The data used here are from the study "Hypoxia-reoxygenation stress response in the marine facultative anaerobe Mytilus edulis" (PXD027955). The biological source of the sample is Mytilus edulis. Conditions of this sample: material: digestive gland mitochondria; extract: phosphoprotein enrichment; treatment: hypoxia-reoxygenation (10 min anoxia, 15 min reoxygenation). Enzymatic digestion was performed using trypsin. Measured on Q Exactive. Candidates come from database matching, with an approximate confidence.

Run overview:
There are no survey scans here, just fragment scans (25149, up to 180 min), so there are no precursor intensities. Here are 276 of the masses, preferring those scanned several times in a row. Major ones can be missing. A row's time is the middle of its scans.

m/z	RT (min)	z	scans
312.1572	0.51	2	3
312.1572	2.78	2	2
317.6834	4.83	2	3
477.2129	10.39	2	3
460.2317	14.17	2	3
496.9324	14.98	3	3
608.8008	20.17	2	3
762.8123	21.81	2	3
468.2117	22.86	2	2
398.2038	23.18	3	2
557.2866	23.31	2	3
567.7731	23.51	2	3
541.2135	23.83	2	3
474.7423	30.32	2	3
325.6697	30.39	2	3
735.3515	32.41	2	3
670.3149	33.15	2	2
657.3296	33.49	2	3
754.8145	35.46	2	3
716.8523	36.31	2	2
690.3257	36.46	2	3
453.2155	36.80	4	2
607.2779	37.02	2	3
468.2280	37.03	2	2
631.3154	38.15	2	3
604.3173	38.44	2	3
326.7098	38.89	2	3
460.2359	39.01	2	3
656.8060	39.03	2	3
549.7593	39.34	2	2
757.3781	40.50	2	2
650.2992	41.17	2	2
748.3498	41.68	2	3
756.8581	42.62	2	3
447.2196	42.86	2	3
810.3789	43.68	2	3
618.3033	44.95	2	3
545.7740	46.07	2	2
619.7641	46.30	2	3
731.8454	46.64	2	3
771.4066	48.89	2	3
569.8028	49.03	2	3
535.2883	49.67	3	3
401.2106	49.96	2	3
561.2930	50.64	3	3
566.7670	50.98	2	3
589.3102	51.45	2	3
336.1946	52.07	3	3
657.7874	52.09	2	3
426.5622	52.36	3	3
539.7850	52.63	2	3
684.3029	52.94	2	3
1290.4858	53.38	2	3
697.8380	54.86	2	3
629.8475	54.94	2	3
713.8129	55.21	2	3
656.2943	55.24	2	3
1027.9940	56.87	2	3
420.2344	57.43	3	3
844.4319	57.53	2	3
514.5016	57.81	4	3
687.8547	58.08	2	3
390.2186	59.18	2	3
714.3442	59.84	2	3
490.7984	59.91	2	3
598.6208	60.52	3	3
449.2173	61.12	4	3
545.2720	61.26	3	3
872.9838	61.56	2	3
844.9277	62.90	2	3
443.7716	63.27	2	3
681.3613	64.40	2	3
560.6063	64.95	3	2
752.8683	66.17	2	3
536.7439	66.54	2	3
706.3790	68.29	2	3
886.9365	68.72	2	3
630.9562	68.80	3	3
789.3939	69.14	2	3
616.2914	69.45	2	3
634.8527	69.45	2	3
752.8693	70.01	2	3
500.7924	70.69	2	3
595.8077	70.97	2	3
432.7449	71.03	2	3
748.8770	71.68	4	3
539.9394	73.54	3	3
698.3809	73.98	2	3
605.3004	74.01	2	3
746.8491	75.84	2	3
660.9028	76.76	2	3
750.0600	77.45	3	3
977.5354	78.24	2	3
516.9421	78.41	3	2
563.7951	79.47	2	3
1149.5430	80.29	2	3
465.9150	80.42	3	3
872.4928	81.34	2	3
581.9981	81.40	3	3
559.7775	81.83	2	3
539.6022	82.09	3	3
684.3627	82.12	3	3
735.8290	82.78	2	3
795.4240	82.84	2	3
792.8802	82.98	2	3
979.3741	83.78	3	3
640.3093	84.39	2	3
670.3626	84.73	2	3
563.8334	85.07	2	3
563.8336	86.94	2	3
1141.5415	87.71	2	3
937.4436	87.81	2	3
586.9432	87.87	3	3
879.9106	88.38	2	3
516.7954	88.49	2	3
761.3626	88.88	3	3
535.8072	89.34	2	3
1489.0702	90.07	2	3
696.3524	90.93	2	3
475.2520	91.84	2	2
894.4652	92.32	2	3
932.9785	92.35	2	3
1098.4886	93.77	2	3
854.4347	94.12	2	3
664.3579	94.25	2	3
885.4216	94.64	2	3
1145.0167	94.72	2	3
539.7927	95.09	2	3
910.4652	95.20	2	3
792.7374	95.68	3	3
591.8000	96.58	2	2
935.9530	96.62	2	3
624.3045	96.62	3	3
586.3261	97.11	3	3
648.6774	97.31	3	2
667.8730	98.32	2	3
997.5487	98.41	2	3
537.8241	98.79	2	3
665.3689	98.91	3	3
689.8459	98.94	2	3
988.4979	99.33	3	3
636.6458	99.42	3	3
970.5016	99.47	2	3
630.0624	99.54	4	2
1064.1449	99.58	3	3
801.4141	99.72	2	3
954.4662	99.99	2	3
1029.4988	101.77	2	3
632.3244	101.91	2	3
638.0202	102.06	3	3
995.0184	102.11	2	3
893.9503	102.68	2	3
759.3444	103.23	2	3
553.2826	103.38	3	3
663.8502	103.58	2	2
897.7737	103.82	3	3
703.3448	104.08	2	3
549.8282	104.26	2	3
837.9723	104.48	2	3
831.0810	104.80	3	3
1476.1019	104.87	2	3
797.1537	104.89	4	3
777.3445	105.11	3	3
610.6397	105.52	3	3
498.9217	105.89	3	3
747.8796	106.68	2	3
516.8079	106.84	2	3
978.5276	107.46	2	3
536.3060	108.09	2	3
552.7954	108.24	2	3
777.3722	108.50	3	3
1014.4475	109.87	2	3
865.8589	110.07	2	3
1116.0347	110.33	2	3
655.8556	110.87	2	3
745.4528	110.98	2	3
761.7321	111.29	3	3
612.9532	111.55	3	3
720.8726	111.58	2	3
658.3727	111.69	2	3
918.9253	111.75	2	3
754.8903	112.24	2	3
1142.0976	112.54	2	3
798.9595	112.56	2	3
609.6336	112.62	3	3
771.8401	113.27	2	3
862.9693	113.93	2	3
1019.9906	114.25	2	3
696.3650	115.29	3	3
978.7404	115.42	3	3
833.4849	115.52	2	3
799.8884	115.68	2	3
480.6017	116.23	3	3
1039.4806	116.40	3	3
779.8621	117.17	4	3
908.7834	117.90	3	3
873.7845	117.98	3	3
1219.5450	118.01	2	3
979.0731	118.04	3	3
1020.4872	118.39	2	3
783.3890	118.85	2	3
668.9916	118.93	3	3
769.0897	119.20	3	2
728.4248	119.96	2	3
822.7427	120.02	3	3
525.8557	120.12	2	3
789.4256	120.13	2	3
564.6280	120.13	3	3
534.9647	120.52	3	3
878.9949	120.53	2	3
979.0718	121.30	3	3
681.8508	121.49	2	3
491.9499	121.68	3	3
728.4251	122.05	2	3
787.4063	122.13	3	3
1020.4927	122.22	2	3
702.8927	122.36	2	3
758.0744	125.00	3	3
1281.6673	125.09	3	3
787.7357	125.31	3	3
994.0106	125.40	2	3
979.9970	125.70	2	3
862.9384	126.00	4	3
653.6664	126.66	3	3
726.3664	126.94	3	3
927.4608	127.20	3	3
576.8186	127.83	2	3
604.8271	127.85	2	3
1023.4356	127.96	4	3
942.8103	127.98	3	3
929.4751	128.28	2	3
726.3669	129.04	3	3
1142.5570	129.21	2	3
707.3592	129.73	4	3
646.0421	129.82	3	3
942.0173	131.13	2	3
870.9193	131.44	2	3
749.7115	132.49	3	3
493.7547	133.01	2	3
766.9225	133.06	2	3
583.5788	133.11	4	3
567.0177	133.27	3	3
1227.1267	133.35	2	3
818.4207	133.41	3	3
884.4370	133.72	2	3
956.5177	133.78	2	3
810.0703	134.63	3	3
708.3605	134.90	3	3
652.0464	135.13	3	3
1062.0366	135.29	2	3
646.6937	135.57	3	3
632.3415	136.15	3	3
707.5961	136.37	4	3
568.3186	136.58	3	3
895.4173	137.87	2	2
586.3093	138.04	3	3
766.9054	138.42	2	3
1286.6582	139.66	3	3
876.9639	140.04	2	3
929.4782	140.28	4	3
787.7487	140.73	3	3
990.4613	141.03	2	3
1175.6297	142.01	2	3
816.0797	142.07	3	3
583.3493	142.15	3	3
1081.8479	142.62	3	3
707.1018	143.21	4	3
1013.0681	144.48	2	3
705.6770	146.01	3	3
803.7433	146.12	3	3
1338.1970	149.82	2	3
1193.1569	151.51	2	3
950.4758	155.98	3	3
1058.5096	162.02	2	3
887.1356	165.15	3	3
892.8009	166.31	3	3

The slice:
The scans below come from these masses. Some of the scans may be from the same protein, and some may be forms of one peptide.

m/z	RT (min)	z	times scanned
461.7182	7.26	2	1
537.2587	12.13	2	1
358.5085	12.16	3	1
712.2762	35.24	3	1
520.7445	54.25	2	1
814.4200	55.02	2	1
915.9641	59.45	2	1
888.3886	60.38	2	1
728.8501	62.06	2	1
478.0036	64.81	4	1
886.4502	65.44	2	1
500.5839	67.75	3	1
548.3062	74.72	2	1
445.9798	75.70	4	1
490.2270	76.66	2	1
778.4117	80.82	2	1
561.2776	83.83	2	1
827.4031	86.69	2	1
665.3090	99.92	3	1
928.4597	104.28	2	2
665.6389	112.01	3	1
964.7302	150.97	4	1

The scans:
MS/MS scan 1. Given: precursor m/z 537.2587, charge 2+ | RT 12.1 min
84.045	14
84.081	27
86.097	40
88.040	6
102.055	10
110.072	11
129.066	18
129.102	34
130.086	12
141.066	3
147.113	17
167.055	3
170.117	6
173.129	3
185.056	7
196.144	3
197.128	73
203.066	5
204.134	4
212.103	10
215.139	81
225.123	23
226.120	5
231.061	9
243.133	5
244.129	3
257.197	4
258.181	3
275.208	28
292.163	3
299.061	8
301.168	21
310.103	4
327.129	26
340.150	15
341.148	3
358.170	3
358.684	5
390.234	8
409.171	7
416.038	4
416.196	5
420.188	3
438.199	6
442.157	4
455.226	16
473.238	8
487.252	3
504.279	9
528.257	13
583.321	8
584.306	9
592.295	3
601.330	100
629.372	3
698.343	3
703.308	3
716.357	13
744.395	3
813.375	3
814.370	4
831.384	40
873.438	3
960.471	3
Annotated peaks:
| m/z | ion |
|---|---|
| 147.113 | y1 |
| 275.208 | y2 |
| 390.234 | y3 |
| 504.279 | y4 |
| 601.330 | y5 |
| 301.168 | y5(2+) |
| 716.357 | y6 |
| 358.684 | y6(2+) |
| 831.384 | y7 |
| 416.196 | y7(2+) |
| 243.133 | b2 |
| 129.102 | y1-18 |
| 130.086 | y1-17 |
| 257.197 | y2-18 |
| 258.181 | y2-17 |
| 487.252 | y4-17 |
| 244.129 | y4-17(2+) |
| 583.321 | y5-18 |
| 584.306 | y5-17 |
| 292.163 | y5-18(2+) |
| 698.343 | y6-18 |
| 813.375 | y7-18 |
| 225.123 | b2-18 |
| 340.150 | b3-18 |
| 102.055 | a1 |
| 215.139 | a2 |
| 528.257 | p-18(2+) |
| 203.066 | DD-28 internal |
| 212.103 | PN internal |
| 231.061 | DD internal |
| 327.129 | DPN internal |
| 358.170 | NDK internal |
| 442.157 | DDPN internal |
| 455.226 | PNDK internal |
| 84.045 | immonium E-18 |
| 84.081 | immonium K-17 |
| 86.097 | immonium L/I |
| 88.040 | immonium D |
Ranked matches:
  EIDDPNDKK (prob. 0.99)
Protein: CANX (MEDL_52461, A0A8S3U3S3)

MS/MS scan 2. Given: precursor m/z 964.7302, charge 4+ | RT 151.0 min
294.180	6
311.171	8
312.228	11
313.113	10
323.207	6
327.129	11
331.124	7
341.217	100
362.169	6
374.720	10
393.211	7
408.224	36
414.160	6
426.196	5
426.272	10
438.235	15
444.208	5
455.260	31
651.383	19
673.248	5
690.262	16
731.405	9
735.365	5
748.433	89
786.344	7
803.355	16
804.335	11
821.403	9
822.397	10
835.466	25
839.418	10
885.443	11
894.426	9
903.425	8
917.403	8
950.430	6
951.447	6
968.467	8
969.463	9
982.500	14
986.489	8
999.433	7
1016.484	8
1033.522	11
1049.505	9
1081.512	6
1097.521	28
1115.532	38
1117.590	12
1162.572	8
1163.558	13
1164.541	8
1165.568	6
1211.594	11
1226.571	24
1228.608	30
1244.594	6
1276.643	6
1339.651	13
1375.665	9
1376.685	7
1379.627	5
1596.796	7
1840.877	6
Annotated peaks:
| m/z | ion |
|---|---|
| 341.217 | y3 |
| 455.260 | y4 |
| 651.383 | y6 |
| 748.433 | y7 |
| 374.720 | y7(2+) |
| 835.466 | y8 |
| 982.500 | y9 |
| 1097.521 | y10 |
| 1226.571 | y11 |
| 1339.651 | y12 |
| 1596.796 | y15 |
| 312.228 | b3 |
| 426.272 | b4 |
| 839.418 | b8 |
| 986.489 | b9 |
| 1115.532 | b10 |
| 1228.608 | b11 |
| 323.207 | y3-18 |
| 438.235 | y4-17 |
| 731.405 | y7-17 |
| 1033.522 | y10-64 |
| 1162.572 | y11-64 |
| 735.365 | b7-17 |
| 821.403 | b8-18 |
| 822.397 | b8-17 |
| 969.463 | b9-17 |
| 1211.594 | b11-17 |
| 294.180 | PPV internal |
| 311.171 | VNP internal |
| 313.113 | DNT-18 internal |
| 327.129 | NPD internal |
| 331.124 | DNT internal |
| 362.169 | FVD internal |
| 408.224 | PPVN internal |
| 414.160 | PDNS internal |
| 426.196 | VNPD internal |
| 444.208 | DNTL internal |
Ranked matches:
  LVVNPDNSFEIFVDNTLVNEGSLLEDM[+15.9949]SPPVNPPK (prob. 0.99)
Protein: CANX (MEDL_52461, A0A8S3U3S3)

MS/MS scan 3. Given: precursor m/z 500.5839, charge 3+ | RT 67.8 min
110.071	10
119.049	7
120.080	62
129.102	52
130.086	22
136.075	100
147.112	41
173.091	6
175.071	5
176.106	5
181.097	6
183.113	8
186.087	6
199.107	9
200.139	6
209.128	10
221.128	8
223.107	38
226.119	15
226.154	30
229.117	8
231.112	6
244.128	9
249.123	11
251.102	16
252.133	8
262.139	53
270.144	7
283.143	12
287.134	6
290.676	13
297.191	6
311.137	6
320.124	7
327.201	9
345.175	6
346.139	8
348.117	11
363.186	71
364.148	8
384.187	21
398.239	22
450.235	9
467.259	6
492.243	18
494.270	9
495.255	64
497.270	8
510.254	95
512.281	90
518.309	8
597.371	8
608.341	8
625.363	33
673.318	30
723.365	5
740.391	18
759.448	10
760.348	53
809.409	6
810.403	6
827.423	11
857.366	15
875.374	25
Annotated peaks:
| m/z | ion |
|---|---|
| 147.112 | y1 |
| 262.139 | y2 |
| 363.186 | y3 |
| 510.254 | y4 |
| 673.318 | y5 |
| 760.348 | y6 |
| 875.374 | y7 |
| 226.154 | b2 |
| 327.201 | b3 |
| 398.239 | b4 |
| 512.281 | b5 |
| 625.363 | b6 |
| 740.391 | b7 |
| 827.423 | b8 |
| 129.102 | y1-18 |
| 130.086 | y1-17 |
| 244.128 | y2-18 |
| 345.175 | y3-18 |
| 173.091 | y3-18(2+) |
| 492.243 | y4-18 |
| 857.366 | y7-18 |
| 209.128 | b2-17 |
| 494.270 | b5-18 |
| 495.255 | b5-17 |
| 608.341 | b6-17 |
| 723.365 | b7-17 |
| 809.409 | b8-18 |
| 810.403 | b8-17 |
| 597.371 | a6 |
| 181.097 | PT-18 internal |
| 186.087 | AN internal |
| 199.107 | PT internal |
| 221.128 | FT-28 internal |
| 223.107 | SY-28 internal |
| 229.117 | LD internal |
| 231.112 | FT-18 internal |
| 249.123 | FT internal |
| 251.102 | SY internal |
| 252.133 | PTA-18 internal |
| 270.144 | PTA internal |
| 283.143 | YF-28 internal |
| 287.134 | TAN internal |
| 311.137 | YF internal |
| 346.139 | FTD-18 internal |
| 364.148 | FTD internal |
| 384.187 | PTAN internal |
| 497.270 | PTANL internal |
| 120.080 | immonium F |
| 136.075 | immonium Y |
Ranked matches:
  KPTANLDSYFTDK (prob. 0.99)
Protein: CANX (MEDL_52461, A0A8S3U3S3)

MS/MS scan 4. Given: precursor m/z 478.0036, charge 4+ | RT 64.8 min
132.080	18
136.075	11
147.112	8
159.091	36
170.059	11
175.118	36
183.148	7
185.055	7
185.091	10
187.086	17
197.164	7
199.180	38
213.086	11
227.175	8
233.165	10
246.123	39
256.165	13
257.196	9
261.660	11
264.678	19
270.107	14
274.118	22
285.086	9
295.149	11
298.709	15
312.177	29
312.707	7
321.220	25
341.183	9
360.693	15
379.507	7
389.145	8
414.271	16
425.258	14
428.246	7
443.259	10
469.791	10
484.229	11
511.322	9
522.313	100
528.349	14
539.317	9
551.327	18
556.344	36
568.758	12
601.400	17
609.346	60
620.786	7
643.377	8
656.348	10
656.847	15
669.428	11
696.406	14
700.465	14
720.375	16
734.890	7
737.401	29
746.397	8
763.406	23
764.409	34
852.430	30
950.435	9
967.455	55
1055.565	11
Annotated peaks:
| m/z | ion |
|---|---|
| 175.118 | y1 |
| 312.177 | y2 |
| 425.258 | y3 |
| 522.313 | y4 |
| 261.660 | y4(2+) |
| 609.346 | y5 |
| 737.401 | y6 |
| 852.430 | y7 |
| 967.455 | y8 |
| 484.229 | y8(2+) |
| 620.786 | y10(2+) |
| 257.196 | b2 |
| 443.259 | b4 |
| 556.344 | b5 |
| 669.428 | b6 |
| 295.149 | y2-17 |
| 720.375 | y6-17 |
| 360.693 | y6-17(2+) |
| 950.435 | y8-17 |
| 568.758 | y9-17(2+) |
| 539.317 | b5-17 |
| 528.349 | a5 |
| 185.091 | SP internal |
| 199.180 | IL-28 internal |
| 227.175 | IL internal |
| 246.123 | SW-28 internal |
| 274.118 | SW internal |
| 389.145 | SWD internal |
| 428.246 | KGEI internal |
| 159.091 | immonium W |
Ranked matches:
  KKGEILSWDDQSPIHR (prob. 0.99)
Protein: 2-oxoisovalerate dehydrogenase subunit alpha (MEDL_18244, A0A8S3R720)

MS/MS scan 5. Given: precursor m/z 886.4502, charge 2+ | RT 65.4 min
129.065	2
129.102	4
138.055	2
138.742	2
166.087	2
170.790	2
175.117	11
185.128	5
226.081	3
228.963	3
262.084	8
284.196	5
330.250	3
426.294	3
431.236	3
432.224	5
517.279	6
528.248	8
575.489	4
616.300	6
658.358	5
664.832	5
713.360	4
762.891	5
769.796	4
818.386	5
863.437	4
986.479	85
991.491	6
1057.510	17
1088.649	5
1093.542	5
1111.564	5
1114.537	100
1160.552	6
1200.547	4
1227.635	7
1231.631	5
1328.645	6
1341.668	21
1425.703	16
Annotated peaks:
| m/z | ion |
|---|---|
| 175.117 | y1 |
| 818.386 | y8 |
| 986.479 | y10 |
| 1057.510 | y11 |
| 1227.635 | y13 |
| 1341.668 | y14 |
| 185.128 | b2 |
| 284.196 | b3 |
| 431.236 | b4 |
| 658.358 | b6 |
| 1114.537 | b11 |
| 528.248 | b5-17 |
| 129.065 | GA internal |
| 262.084 | M[+15.9949]N internal |
Ranked matches:
  LAVM[+15.9949]NIGAPAC[+57.0215]GANAAVR (prob. 0.99)
Protein: ATP-dependent 6-phosphofructokinase (MEDL_38709, A0A8S3T2K9)

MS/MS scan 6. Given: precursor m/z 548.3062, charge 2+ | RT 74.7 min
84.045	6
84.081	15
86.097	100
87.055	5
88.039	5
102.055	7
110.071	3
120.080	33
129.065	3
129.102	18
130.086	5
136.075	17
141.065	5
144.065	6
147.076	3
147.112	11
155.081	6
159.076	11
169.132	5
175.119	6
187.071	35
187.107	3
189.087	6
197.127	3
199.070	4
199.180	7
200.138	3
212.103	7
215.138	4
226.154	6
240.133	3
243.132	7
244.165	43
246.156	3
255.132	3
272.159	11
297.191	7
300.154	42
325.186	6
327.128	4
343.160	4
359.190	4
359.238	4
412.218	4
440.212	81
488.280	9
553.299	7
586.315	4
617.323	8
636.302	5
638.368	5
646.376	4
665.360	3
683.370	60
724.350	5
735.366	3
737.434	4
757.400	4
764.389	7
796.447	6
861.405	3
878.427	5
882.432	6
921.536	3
Annotated peaks:
| m/z | ion |
|---|---|
| 147.112 | y1 |
| 244.165 | y2 |
| 359.190 | y3 |
| 586.315 | y6 |
| 683.370 | y7 |
| 796.447 | y8 |
| 187.071 | b2 |
| 300.154 | b3 |
| 129.102 | y1-18 |
| 130.086 | y1-17 |
| 226.154 | y2-18 |
| 665.360 | y7-18 |
| 159.076 | a2 |
| 272.159 | a3 |
| 155.081 | PG internal |
| 212.103 | PGG internal |
| 215.138 | EI-28 internal |
| 243.132 | EI internal |
| 325.186 | IPGG internal |
| 343.160 | GGLD internal |
| 440.212 | PGGLD internal |
| 84.045 | immonium E-18 |
| 84.081 | immonium K-17 |
| 86.097 | immonium L/I |
| 88.039 | immonium D |
| 102.055 | immonium E |
Ranked matches:
  GEIIPGGLDPK (prob. 0.99)
Protein: 2-oxoisovalerate dehydrogenase subunit alpha (MEDL_18244, A0A8S3R720)

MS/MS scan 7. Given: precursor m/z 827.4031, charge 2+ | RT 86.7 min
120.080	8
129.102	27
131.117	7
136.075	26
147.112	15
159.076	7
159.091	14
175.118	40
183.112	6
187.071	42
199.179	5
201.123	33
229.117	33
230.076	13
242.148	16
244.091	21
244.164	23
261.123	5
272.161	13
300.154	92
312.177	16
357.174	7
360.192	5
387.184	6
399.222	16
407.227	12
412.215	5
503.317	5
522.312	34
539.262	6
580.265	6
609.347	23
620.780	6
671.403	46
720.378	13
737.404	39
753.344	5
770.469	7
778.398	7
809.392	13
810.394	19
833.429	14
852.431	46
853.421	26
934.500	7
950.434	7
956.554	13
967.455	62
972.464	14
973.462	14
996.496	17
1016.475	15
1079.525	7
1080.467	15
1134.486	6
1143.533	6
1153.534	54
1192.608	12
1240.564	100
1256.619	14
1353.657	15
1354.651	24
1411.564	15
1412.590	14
Annotated peaks:
| m/z | ion |
|---|---|
| 175.118 | y1 |
| 312.177 | y2 |
| 522.312 | y4 |
| 609.347 | y5 |
| 737.404 | y6 |
| 852.431 | y7 |
| 967.455 | y8 |
| 1153.534 | y9 |
| 1240.564 | y10 |
| 620.780 | y10(2+) |
| 1353.657 | y11 |
| 187.071 | b2 |
| 300.154 | b3 |
| 720.378 | y6-17 |
| 950.434 | y8-17 |
| 159.076 | a2 |
| 272.161 | a3 |
| 183.112 | LS-18 internal |
| 201.123 | LS internal |
| 244.091 | DQ internal |
| 159.091 | immonium W |
| 1354.651 | y11+i |
Ranked matches:
  GEILSWDDQSPIHR via the M+1 peak (prob. 0.99)
Protein: 2-oxoisovalerate dehydrogenase subunit alpha (MEDL_18244, A0A8S3R720)

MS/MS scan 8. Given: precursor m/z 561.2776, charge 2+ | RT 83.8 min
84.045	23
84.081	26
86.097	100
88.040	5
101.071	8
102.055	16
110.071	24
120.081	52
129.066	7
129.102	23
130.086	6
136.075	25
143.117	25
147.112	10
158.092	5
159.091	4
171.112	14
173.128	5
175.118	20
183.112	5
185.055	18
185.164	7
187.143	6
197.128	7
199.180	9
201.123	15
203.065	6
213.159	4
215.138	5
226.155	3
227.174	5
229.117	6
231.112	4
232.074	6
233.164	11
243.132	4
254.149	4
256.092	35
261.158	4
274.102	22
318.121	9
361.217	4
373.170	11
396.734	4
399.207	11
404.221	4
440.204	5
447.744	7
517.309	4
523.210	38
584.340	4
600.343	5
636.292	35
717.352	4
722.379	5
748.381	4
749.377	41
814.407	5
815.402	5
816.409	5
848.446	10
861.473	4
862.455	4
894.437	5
Annotated peaks:
| m/z | ion |
|---|---|
| 175.118 | y1 |
| 523.210 | y4 |
| 636.292 | y5 |
| 749.377 | y6 |
| 848.446 | y7 |
| 203.065 | b2 |
| 274.102 | b3 |
| 373.170 | b4 |
| 158.092 | y1-17 |
| 318.121 | y2-17 |
| 185.055 | b2-18 |
| 256.092 | b3-18 |
| 88.040 | a1 |
| 143.117 | AV-28 internal |
| 171.112 | AV internal |
| 185.164 | VL-28 internal |
| 199.180 | LL-28 internal |
| 213.159 | VL internal |
| 227.174 | LL internal |
| 86.097 | immonium L/I |
Ranked matches:
  DSAVLLGMC[+57.0215]R (prob. 0.99)
Protein: ATP-dependent 6-phosphofructokinase (MEDL_38709, A0A8S3T2K9)

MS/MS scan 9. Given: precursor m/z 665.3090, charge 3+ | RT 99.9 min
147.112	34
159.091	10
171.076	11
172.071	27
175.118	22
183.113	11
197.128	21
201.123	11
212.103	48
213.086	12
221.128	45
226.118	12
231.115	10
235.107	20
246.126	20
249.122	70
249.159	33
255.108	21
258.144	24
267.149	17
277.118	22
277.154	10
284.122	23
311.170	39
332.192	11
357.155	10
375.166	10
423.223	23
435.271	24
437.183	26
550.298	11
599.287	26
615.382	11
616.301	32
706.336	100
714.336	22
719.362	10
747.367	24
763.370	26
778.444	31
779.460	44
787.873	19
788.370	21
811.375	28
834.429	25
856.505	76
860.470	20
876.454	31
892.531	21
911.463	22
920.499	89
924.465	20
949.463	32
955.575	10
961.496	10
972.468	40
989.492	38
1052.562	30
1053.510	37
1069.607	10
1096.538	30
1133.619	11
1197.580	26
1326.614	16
Annotated peaks:
| m/z | ion |
|---|---|
| 147.112 | y1 |
| 423.223 | y3 |
| 706.336 | y6 |
| 834.429 | y7 |
| 949.463 | y8 |
| 1096.538 | y9 |
| 1197.580 | y10 |
| 599.287 | y10(2+) |
| 1326.614 | y11 |
| 714.336 | y12(2+) |
| 787.873 | y13(2+) |
| 172.071 | b2 |
| 258.144 | y2-18 |
| 255.108 | b3-18 |
| 284.122 | PAD internal |
| 788.370 | y13(2+)+i |
Ranked matches:
  GNTFFTETFDKPADFEK (prob. 0.99)
Protein: CANX (MEDL_52461, A0A8S3U3S3)

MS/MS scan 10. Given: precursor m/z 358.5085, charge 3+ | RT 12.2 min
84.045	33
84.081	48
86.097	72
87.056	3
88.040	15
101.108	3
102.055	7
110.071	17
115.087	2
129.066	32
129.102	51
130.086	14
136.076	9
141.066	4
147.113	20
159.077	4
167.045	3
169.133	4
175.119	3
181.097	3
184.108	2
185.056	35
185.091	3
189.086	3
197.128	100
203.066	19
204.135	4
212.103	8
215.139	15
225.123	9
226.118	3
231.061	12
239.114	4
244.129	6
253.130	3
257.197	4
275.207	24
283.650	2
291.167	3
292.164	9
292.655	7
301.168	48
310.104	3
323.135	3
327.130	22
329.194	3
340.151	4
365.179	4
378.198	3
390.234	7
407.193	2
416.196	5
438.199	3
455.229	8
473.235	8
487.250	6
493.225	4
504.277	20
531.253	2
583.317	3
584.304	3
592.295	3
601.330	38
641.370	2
Same neutral mass as scan 1, in a different charge state and at about the same time. Recurring here: that scan's y1, y2, y3, y4, y5, y5(2+) and y7(2+).
Annotated peaks:
| m/z | ion |
|---|---|
| 147.113 | y1 |
| 275.207 | y2 |
| 390.234 | y3 |
| 504.277 | y4 |
| 601.330 | y5 |
| 301.168 | y5(2+) |
| 416.196 | y7(2+) |
| 129.102 | y1-18 |
| 130.086 | y1-17 |
| 257.197 | y2-18 |
| 487.250 | y4-17 |
| 244.129 | y4-17(2+) |
| 583.317 | y5-18 |
| 584.304 | y5-17 |
| 292.164 | y5-18(2+) |
| 292.655 | y5-17(2+) |
| 407.193 | y7-18(2+) |
| 225.123 | b2-18 |
| 340.151 | b3-18 |
| 102.055 | a1 |
| 215.139 | a2 |
| 327.130 | DPN internal |
| 84.045 | immonium E-18 |
| 84.081 | immonium K-17 |
| 86.097 | immonium L/I |
| 87.056 | immonium N |
| 88.040 | immonium D |
| 101.108 | immonium K |
Ranked matches:
  EIDDPNDKK (prob. 0.99)
Protein: CANX (MEDL_52461, A0A8S3U3S3)

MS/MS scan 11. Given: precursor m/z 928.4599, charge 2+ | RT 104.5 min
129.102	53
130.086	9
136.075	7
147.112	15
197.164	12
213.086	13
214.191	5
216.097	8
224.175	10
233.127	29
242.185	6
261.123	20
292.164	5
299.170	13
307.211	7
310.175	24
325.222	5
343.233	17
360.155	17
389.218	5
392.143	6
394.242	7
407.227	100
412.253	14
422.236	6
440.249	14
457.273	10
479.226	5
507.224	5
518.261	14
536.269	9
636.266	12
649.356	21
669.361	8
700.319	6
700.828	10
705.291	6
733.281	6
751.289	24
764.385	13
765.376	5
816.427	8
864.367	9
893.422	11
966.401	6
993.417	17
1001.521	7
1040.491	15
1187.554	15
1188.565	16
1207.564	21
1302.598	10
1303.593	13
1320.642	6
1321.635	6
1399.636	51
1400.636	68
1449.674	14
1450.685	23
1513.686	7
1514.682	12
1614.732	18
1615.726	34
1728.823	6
Annotated peaks:
| m/z | ion |
|---|---|
| 147.112 | y1 |
| 310.175 | y2 |
| 407.227 | y3 |
| 536.269 | y4 |
| 649.356 | y5 |
| 764.385 | y6 |
| 893.422 | y7 |
| 1040.491 | y8 |
| 1187.554 | y9 |
| 1302.598 | y10 |
| 1399.636 | y11 |
| 700.319 | y11(2+) |
| 1513.686 | y12 |
| 1614.732 | y13 |
| 242.185 | b2 |
| 343.233 | b3 |
| 457.273 | b4 |
| 669.361 | b6 |
| 816.427 | b7 |
| 1207.564 | b10 |
| 1320.642 | b11 |
| 1449.674 | b12 |
| 129.102 | y1-18 |
| 130.086 | y1-17 |
| 292.164 | y2-18 |
| 389.218 | y3-18 |
| 518.261 | y4-18 |
| 224.175 | b2-18 |
| 325.222 | b3-18 |
| 440.249 | b4-17 |
| 214.191 | a2 |
| 213.086 | PD internal |
| 216.097 | TN internal |
| 233.127 | PY-28 internal |
| 261.123 | PY internal |
| 360.155 | PDF internal |
| 392.143 | FED internal |
| 507.224 | PDFF internal |
| 636.266 | PDFFE internal |
| 751.289 | PDFFED internal |
| 136.075 | immonium Y |
| 1188.565 | y9+i |
| 1303.593 | y10+i |
| 1321.635 | b11+i |
| 1400.636 | y11+i |
| 1450.685 | b12+i |
| 1514.682 | y12+i |
| 1615.726 | y13+i |
Ranked matches:
  KITNPDFFEDLEPYK (prob. 0.99)
Protein: CANX (MEDL_52461, A0A8S3U3S3)

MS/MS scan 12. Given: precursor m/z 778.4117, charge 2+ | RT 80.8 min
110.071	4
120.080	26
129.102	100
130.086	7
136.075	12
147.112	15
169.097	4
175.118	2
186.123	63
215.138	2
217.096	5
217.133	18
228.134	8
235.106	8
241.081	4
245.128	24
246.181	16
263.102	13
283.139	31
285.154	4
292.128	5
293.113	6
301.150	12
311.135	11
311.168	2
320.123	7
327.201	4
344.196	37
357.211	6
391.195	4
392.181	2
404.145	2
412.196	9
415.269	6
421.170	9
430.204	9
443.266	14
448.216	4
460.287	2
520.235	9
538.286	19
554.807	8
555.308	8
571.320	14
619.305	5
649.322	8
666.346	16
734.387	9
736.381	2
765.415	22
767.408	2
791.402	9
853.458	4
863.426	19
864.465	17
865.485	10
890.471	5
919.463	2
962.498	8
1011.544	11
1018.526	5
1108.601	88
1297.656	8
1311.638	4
Annotated peaks:
| m/z | ion |
|---|---|
| 147.112 | y1 |
| 246.181 | y2 |
| 538.286 | y4 |
| 666.346 | y5 |
| 765.415 | y6 |
| 1011.544 | y8 |
| 1108.601 | y9 |
| 554.807 | y9(2+) |
| 263.102 | b2 |
| 320.123 | b3 |
| 448.216 | b4 |
| 791.402 | b7 |
| 890.471 | b8 |
| 1018.526 | b9 |
| 129.102 | y1-18 |
| 130.086 | y1-17 |
| 357.211 | y3-18 |
| 649.322 | y5-17 |
| 430.204 | b4-18 |
| 235.106 | a2 |
| 292.128 | a3 |
| 301.150 | DGK internal |
| 327.201 | VVQ internal |
| 344.196 | PFV internal |
| 391.195 | VQY internal |
| 392.181 | YEV internal |
| 421.170 | QYE internal |
| 443.266 | PFVV internal |
| 520.235 | VQYE internal |
| 571.320 | PFVVQ internal |
| 734.387 | PFVVQY internal |
| 120.080 | immonium F |
| 136.075 | immonium Y |
| 555.308 | y9(2+)+i |
Ranked matches:
  FDGKPFVVQYEVK (prob. 0.99)
Protein: CANX (MEDL_52461, A0A8S3U3S3)

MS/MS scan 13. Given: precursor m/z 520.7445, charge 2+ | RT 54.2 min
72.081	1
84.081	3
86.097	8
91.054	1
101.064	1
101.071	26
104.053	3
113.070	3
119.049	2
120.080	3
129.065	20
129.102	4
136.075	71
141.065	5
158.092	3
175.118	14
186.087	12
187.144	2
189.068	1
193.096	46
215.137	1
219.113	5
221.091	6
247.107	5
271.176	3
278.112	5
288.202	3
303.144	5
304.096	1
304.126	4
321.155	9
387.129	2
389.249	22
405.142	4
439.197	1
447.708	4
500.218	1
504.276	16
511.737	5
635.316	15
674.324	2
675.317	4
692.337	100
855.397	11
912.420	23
Annotated peaks:
| m/z | ion |
|---|---|
| 175.118 | y1 |
| 288.202 | y2 |
| 389.249 | y3 |
| 504.276 | y4 |
| 635.316 | y5 |
| 692.337 | y6 |
| 855.397 | y7 |
| 912.420 | y8 |
| 129.065 | b2 |
| 186.087 | b3 |
| 271.176 | y2-17 |
| 674.324 | y6-18 |
| 675.317 | y6-17 |
| 447.708 | y8-18(2+) |
| 101.071 | a2 |
| 158.092 | a3 |
| 511.737 | p-18(2+) |
| 187.144 | TI-28 internal |
| 189.068 | GM internal |
| 193.096 | GY-28 internal |
| 215.137 | TI internal |
| 221.091 | GY internal |
| 278.112 | GYG internal |
| 304.096 | GMD internal |
| 405.142 | GMDT internal |
| 86.097 | immonium L/I |
| 104.053 | immonium M |
| 136.075 | immonium Y |
Ranked matches:
  GAGYGMDTIR (prob. 0.99)
Protein: 2-oxoisovalerate dehydrogenase subunit alpha (MEDL_18244, A0A8S3R720)

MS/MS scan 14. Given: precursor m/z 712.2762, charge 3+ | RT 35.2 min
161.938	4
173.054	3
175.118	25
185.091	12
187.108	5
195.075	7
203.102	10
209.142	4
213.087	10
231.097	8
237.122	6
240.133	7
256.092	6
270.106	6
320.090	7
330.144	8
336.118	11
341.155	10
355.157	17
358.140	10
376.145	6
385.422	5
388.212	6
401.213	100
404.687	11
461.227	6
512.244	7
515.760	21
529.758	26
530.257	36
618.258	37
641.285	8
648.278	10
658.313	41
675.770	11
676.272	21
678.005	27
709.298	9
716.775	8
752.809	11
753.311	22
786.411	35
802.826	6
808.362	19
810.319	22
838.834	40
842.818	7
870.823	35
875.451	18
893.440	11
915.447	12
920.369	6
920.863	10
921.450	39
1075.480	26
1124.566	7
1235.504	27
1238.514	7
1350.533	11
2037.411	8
Annotated peaks: no assignments
Ranked matches: no confident match

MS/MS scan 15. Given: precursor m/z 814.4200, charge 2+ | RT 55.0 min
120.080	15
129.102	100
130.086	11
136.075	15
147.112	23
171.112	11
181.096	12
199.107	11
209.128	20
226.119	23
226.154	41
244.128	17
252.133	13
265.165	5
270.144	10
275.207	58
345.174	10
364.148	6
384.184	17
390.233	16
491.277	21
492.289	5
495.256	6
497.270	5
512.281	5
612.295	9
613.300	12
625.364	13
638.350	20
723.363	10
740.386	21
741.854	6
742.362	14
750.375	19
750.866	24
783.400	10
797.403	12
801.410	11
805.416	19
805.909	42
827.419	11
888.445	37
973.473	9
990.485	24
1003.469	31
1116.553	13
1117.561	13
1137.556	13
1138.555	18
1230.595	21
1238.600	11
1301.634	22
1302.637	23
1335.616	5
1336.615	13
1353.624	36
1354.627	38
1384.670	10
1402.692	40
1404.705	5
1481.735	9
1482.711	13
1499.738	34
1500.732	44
Compared with scan 3, this peptide measures about 128.10 Da heavier. Shared peaks include scan 3's b2, b5, b6, b7, b8 and y1. Moved by the same mass: that scan's y2 to 390.233 (y3 here), y3 to 491.277 (y4 here), y4 to 638.350 (y5 here), y5 to 801.410 (y6 here), y6 to 888.445 (y7 here).
Annotated peaks:
| m/z | ion |
|---|---|
| 147.112 | y1 |
| 275.207 | y2 |
| 390.233 | y3 |
| 491.277 | y4 |
| 638.350 | y5 |
| 801.410 | y6 |
| 888.445 | y7 |
| 1003.469 | y8 |
| 1116.553 | y9 |
| 1230.595 | y10 |
| 1301.634 | y11 |
| 1402.692 | y12 |
| 1499.738 | y13 |
| 750.375 | y13(2+) |
| 226.154 | b2 |
| 512.281 | b5 |
| 625.364 | b6 |
| 740.386 | b7 |
| 827.419 | b8 |
| 990.485 | b9 |
| 1137.556 | b10 |
| 1238.600 | b11 |
| 1353.624 | b12 |
| 1481.735 | b13 |
| 129.102 | y1-18 |
| 130.086 | y1-17 |
| 783.400 | y6-18 |
| 1384.670 | y12-18 |
| 1482.711 | y13-17 |
| 741.854 | y13-17(2+) |
| 209.128 | b2-17 |
| 495.256 | b5-17 |
| 723.363 | b7-17 |
| 1335.616 | b12-18 |
| 805.416 | p-18(2+) |
| 805.909 | p-17(2+) |
| 171.112 | PT-28 internal |
| 181.096 | PT-18 internal |
| 199.107 | PT internal |
| 244.128 | DK internal |
| 252.133 | PTA-18 internal |
| 270.144 | PTA internal |
| 345.174 | TDK internal |
| 364.148 | FTD internal |
| 384.184 | PTAN internal |
| 497.270 | PTANL internal |
| 612.295 | PTANLD internal |
| 120.080 | immonium F |
| 136.075 | immonium Y |
| 1117.561 | y9+i |
| 1138.555 | b10+i |
| 1302.637 | y11+i |
| 1354.627 | b12+i |
| 1500.732 | y13+i |
Ranked matches:
  KPTANLDSYFTDKK (prob. 0.99)
Protein: CANX (MEDL_52461, A0A8S3U3S3)

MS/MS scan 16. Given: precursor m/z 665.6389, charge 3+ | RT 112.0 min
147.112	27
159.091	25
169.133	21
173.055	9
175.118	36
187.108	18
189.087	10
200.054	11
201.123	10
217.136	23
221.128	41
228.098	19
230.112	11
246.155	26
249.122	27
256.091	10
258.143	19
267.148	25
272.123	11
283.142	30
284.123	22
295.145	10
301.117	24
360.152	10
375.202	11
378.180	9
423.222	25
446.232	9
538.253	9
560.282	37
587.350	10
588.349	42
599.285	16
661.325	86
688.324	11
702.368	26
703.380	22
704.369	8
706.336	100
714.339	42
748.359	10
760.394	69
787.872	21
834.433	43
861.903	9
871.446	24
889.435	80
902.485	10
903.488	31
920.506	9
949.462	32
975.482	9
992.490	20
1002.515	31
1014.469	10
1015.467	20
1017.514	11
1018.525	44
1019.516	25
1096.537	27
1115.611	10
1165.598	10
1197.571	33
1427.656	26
Relative to scan 9, this peptide measures about 0.99 Da heavier. Recurring here: that scan's y6, y7, y8, y9, y10, y10(2+), y12(2+) and y13(2+). Shifted by that mass: scan 9's b2 to 173.055.
Annotated peaks:
| m/z | ion |
|---|---|
| 147.112 | y1 |
| 423.222 | y3 |
| 538.253 | y4 |
| 706.336 | y6 |
| 834.433 | y7 |
| 949.462 | y8 |
| 1096.537 | y9 |
| 1197.571 | y10 |
| 599.285 | y10(2+) |
| 1427.656 | y12 |
| 714.339 | y12(2+) |
| 787.872 | y13(2+) |
| 173.055 | b2 |
| 258.143 | y2-18 |
| 688.324 | y6-18 |
| 256.091 | b3-18 |
| 284.123 | PAD internal |
Ranked matches:
  GN[+0.9840]TFFTETFDKPADFEK (prob. 0.90)
Protein: CANX (MEDL_52461, A0A8S3U3S3)

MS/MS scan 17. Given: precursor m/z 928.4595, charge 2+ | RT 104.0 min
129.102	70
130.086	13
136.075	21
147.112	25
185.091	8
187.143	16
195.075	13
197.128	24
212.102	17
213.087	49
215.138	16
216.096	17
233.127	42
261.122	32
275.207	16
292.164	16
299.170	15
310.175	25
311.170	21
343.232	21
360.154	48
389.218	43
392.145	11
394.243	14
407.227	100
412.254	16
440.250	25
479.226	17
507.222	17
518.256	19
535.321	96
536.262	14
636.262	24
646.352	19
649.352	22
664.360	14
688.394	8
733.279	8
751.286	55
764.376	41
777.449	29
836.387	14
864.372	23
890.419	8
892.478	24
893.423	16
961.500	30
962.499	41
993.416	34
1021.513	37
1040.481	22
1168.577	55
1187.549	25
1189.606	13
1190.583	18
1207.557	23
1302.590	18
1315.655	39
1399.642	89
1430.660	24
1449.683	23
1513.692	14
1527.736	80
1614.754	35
Same precursor as scan 11. Shared peaks include scan 11's y6, y7, y8, y9, y10, y11, y12 and y13.
Annotated peaks:
| m/z | ion |
|---|---|
| 147.112 | y1 |
| 310.175 | y2 |
| 407.227 | y3 |
| 536.262 | y4 |
| 649.352 | y5 |
| 764.376 | y6 |
| 893.423 | y7 |
| 1040.481 | y8 |
| 1187.549 | y9 |
| 1302.590 | y10 |
| 1399.642 | y11 |
| 1513.692 | y12 |
| 1614.754 | y13 |
| 343.232 | b3 |
| 1207.557 | b10 |
| 1449.683 | b12 |
| 129.102 | y1-18 |
| 130.086 | y1-17 |
| 292.164 | y2-18 |
| 389.218 | y3-18 |
| 518.256 | y4-18 |
| 440.250 | b4-17 |
| 360.154 | PDF internal |
| 392.145 | FED internal |
| 507.222 | PDFF internal |
| 636.262 | PDFFE internal |
| 751.286 | PDFFED internal |
| 136.075 | immonium Y |
Ranked matches:
  KITNPDFFEDLEPYK (prob. 0.99)
Protein: CANX (MEDL_52461, A0A8S3U3S3)

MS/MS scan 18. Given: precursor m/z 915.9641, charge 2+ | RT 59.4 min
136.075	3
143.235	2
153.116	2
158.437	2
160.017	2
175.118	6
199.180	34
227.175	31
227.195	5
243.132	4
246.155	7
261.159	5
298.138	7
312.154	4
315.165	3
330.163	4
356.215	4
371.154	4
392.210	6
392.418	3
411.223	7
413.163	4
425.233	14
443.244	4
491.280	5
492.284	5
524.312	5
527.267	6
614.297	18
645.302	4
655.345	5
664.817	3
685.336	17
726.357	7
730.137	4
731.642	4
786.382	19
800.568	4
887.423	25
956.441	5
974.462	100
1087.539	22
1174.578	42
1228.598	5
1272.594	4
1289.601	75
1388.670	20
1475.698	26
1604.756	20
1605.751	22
Annotated peaks:
| m/z | ion |
|---|---|
| 175.118 | y1 |
| 527.267 | y4 |
| 614.297 | y5 |
| 685.336 | y6 |
| 786.382 | y7 |
| 887.423 | y8 |
| 974.462 | y9 |
| 1087.539 | y10 |
| 1174.578 | y11 |
| 1289.601 | y12 |
| 645.302 | y12(2+) |
| 1388.670 | y13 |
| 1475.698 | y14 |
| 1604.756 | y15 |
| 227.175 | b2 |
| 356.215 | b3 |
| 443.244 | b4 |
| 956.441 | y9-18 |
| 425.233 | b4-18 |
| 524.312 | b5-18 |
| 726.357 | b7-18 |
| 199.180 | a2 |
| 243.132 | IE internal |
| 312.154 | IES-18 internal |
| 330.163 | IES internal |
| 1605.751 | y15+i |
Ranked matches:
  IIESVDSISTTASSHQR (prob. 0.99)
Protein: ATP-dependent 6-phosphofructokinase (MEDL_38709, A0A8S3T2K9)

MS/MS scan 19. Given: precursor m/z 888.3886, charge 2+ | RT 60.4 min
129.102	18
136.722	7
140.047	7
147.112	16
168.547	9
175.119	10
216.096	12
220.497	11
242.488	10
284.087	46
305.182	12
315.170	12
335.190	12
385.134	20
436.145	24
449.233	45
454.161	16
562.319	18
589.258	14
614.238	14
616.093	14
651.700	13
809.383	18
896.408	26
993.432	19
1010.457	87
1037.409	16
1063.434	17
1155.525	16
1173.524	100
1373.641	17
Annotated peaks:
| m/z | ion |
|---|---|
| 147.112 | y1 |
| 335.190 | y3 |
| 449.233 | y4 |
| 562.319 | y5 |
| 809.383 | y7 |
| 896.408 | y8 |
| 1010.457 | y9 |
| 1173.524 | y10 |
| 1373.641 | y12 |
| 129.102 | y1-18 |
| 993.432 | y9-17 |
| 1155.525 | y10-18 |
| 284.087 | b3-18 |
| 385.134 | b4-18 |
| 216.096 | NT internal |
Ranked matches:
  EGDTSLYNSC[+57.0215]SINTSK (prob. 0.99)
Protein: Flavin-containing monooxygenase (MEDL_14074, A0A8S3QUC0)

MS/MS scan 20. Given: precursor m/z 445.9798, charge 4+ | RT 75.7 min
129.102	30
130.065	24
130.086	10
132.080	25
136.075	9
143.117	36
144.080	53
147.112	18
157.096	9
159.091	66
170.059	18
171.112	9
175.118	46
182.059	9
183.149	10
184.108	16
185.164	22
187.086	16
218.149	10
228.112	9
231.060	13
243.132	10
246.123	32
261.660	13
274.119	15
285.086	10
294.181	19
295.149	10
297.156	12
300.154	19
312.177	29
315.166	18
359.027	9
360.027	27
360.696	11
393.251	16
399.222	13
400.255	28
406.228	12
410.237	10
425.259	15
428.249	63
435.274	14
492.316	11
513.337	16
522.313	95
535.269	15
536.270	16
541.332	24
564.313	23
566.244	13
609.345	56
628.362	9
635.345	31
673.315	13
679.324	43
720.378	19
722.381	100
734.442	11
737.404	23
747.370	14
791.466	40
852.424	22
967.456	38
Compared with scan 4, this peptide measures about 128.10 Da lighter. The peaks in common include scan 4's y2, y3, y4, y4(2+), y5, y6, y7 and y8. Moved by the same mass: scan 4's b4 to 315.166 (b3 here), b5 to 428.249 (b4 here), b6 to 541.332 (b5 here).
Annotated peaks:
| m/z | ion |
|---|---|
| 175.118 | y1 |
| 312.177 | y2 |
| 425.259 | y3 |
| 522.313 | y4 |
| 261.660 | y4(2+) |
| 609.345 | y5 |
| 737.404 | y6 |
| 852.424 | y7 |
| 967.456 | y8 |
| 315.166 | b3 |
| 428.249 | b4 |
| 541.332 | b5 |
| 628.362 | b6 |
| 536.270 | b14(3+) |
| 295.149 | y2-17 |
| 720.378 | y6-17 |
| 360.696 | y6-17(2+) |
| 297.156 | b3-18 |
| 410.237 | b4-18 |
| 400.255 | a4 |
| 513.337 | a5 |
| 300.154 | GEI internal |
| 159.091 | immonium W |
Ranked matches:
  KGEILSWDDQSPIHR (prob. 0.99)
Protein: 2-oxoisovalerate dehydrogenase subunit alpha (MEDL_18244, A0A8S3R720)

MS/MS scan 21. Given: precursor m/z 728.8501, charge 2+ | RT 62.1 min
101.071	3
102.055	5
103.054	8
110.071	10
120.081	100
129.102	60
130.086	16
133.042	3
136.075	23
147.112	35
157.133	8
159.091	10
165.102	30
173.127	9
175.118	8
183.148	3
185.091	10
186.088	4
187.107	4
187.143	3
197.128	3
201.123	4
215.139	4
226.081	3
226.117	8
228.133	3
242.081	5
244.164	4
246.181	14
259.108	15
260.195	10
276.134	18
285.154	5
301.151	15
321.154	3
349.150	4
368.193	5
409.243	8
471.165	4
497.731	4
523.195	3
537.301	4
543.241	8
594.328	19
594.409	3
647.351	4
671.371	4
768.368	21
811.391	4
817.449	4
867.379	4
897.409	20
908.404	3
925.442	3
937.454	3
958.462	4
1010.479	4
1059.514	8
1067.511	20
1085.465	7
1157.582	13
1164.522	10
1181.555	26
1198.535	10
Annotated peaks:
| m/z | ion |
|---|---|
| 147.112 | y1 |
| 246.181 | y2 |
| 409.243 | y3 |
| 537.301 | y5 |
| 594.328 | y6 |
| 768.368 | y7 |
| 897.409 | y8 |
| 1067.511 | y10 |
| 1181.555 | y11 |
| 276.134 | b2 |
| 129.102 | y1-18 |
| 130.086 | y1-17 |
| 1164.522 | y11-17 |
| 259.108 | b2-17 |
| 186.088 | GGA internal |
| 285.154 | NGL internal |
| 349.150 | GGAY internal |
| 101.071 | immonium Q |
| 102.055 | immonium E |
| 120.081 | immonium F |
| 136.075 | immonium Y |
Ranked matches:
  FQNGLEC[+71.0371]GGAYVK (prob. 0.90)
Protein: CANX (MEDL_52461, A0A8S3U3S3)

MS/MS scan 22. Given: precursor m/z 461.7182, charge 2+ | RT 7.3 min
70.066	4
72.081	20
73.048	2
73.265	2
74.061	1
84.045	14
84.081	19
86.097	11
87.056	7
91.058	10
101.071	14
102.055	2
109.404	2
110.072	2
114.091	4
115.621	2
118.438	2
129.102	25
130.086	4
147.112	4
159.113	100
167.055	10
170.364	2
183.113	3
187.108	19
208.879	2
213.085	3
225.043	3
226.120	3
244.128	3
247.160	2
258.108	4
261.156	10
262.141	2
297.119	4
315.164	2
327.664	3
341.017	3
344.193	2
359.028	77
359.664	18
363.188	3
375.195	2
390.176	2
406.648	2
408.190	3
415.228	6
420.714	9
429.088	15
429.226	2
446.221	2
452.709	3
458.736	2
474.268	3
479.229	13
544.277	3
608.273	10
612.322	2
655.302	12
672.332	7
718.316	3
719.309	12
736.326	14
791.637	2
Annotated peaks:
| m/z | ion |
|---|---|
| 147.112 | y1 |
| 261.156 | y2 |
| 408.190 | y3 |
| 479.229 | y4 |
| 608.273 | y5 |
| 736.326 | y6 |
| 187.108 | b2 |
| 315.164 | b3 |
| 129.102 | y1-18 |
| 130.086 | y1-17 |
| 244.128 | y2-17 |
| 344.193 | y3-64 |
| 415.228 | y4-64 |
| 672.332 | y6-64 |
| 718.316 | y6-18 |
| 719.309 | y6-17 |
| 359.664 | y6-18(2+) |
| 159.113 | a2 |
| 452.709 | p-18(2+) |
| 258.108 | QE internal |
| 72.081 | immonium V |
| 84.045 | immonium E-18 |
| 84.081 | immonium K-17 |
| 87.056 | immonium N |
| 101.071 | immonium Q |
| 102.055 | immonium E |
Ranked matches:
  SVQEAM[+15.9949]NK (prob. 0.99)
Protein: ATP-dependent 6-phosphofructokinase (MEDL_38709, A0A8S3T2K9)

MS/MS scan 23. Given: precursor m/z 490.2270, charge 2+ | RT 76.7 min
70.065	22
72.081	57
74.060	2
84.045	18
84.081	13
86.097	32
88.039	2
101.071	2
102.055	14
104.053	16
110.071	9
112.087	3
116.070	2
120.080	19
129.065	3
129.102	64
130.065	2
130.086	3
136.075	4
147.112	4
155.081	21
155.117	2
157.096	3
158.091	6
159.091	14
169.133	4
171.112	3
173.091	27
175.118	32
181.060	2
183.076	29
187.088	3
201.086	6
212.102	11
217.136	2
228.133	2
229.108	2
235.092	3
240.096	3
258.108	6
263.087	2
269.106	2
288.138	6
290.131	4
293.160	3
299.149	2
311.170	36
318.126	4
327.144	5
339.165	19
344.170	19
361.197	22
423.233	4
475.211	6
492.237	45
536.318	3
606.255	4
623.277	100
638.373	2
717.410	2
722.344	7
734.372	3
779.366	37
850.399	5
Annotated peaks:
| m/z | ion |
|---|---|
| 175.118 | y1 |
| 361.197 | y2 |
| 492.237 | y3 |
| 623.277 | y4 |
| 722.344 | y5 |
| 779.366 | y6 |
| 850.399 | y7 |
| 201.086 | b2 |
| 258.108 | b3 |
| 158.091 | y1-17 |
| 344.170 | y2-17 |
| 475.211 | y3-17 |
| 606.255 | y4-17 |
| 183.076 | b2-18 |
| 240.096 | b3-18 |
| 339.165 | b4-18 |
| 102.055 | a1 |
| 173.091 | a2 |
| 101.071 | AG-28 internal |
| 129.065 | AG internal |
| 129.102 | GV-28 internal |
| 157.096 | GV internal |
| 228.133 | AGV internal |
| 235.092 | MM-28 internal |
| 263.087 | MM internal |
| 288.138 | GVM internal |
| 290.131 | MW-28 internal |
| 318.126 | MW internal |
| 72.081 | immonium V |
| 84.045 | immonium E-18 |
| 104.053 | immonium M |
| 112.087 | immonium R-17 |
| 159.091 | immonium W |
Ranked matches:
  EAGVMMWR (prob. 0.99)
Protein: 2-oxoisovalerate dehydrogenase subunit alpha (MEDL_18244, A0A8S3R720)

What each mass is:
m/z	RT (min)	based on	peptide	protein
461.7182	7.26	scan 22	SVQEAM[+15.9949]NK	ATP-dependent 6-phosphofructokinase (A0A8S3T2K9)
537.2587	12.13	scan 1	EIDDPNDKK	CANX (A0A8S3U3S3)
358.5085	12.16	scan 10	EIDDPNDKK	CANX (A0A8S3U3S3)
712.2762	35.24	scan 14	not assigned	-
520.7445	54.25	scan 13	GAGYGMDTIR	2-oxoisovalerate dehydrogenase subunit alpha (A0A8S3R720)
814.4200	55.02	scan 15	KPTANLDSYFTDKK	CANX (A0A8S3U3S3)
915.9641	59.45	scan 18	IIESVDSISTTASSHQR	ATP-dependent 6-phosphofructokinase (A0A8S3T2K9)
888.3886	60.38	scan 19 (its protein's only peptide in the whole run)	EGDTSLYNSC[+57.0215]SINTSK	Flavin-containing monooxygenase (A0A8S3QUC0) (rests on one peptide)
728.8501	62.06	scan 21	FQNGLEC[+71.0371]GGAYVK	CANX (A0A8S3U3S3)
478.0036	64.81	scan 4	KKGEILSWDDQSPIHR	2-oxoisovalerate dehydrogenase subunit alpha (A0A8S3R720)
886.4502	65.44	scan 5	LAVM[+15.9949]NIGAPAC[+57.0215]GANAAVR	ATP-dependent 6-phosphofructokinase (A0A8S3T2K9)
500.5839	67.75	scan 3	KPTANLDSYFTDK	CANX (A0A8S3U3S3)
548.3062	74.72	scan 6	GEIIPGGLDPK	2-oxoisovalerate dehydrogenase subunit alpha (A0A8S3R720)
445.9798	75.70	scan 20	KGEILSWDDQSPIHR	2-oxoisovalerate dehydrogenase subunit alpha (A0A8S3R720)
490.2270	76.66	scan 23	EAGVMMWR	2-oxoisovalerate dehydrogenase subunit alpha (A0A8S3R720)
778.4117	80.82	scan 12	FDGKPFVVQYEVK	CANX (A0A8S3U3S3)
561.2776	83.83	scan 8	DSAVLLGMC[+57.0215]R	ATP-dependent 6-phosphofructokinase (A0A8S3T2K9)
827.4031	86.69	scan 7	GEILSWDDQSPIHR via the M+1 peak	2-oxoisovalerate dehydrogenase subunit alpha (A0A8S3R720)
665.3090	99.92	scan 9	GNTFFTETFDKPADFEK	CANX (A0A8S3U3S3)
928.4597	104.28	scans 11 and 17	KITNPDFFEDLEPYK	CANX (A0A8S3U3S3)
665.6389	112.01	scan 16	GN[+0.9840]TFFTETFDKPADFEK	CANX (A0A8S3U3S3)
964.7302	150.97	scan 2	LVVNPDNSFEIFVDNTLVNEGSLLEDM[+15.9949]SPPVNPPK	CANX (A0A8S3U3S3)

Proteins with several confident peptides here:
- Scans 1, 2, 3, 9, 10, 11, 12, 15, 16, 17 and 21: 8 peptides of CANX (MEDL_52461, A0A8S3U3S3). These scans cover residues 57-73, 152-177, 232-245, 251-294 and 414-428 of its 605 residues.
- Scans 4, 6, 7, 13, 20 and 23: 6 peptides of 2-oxoisovalerate dehydrogenase subunit alpha (MEDL_18244, A0A8S3R720). These scans cover residues 69-79, 143-150, 271-280 and 330-345 of its 429 residues.
- Scans 5, 8, 18 and 22: 4 peptides of ATP-dependent 6-phosphofructokinase (MEDL_38709, A0A8S3T2K9). These scans cover residues 203-219, 375-382, 429-446 and 749-758 of its 821 residues.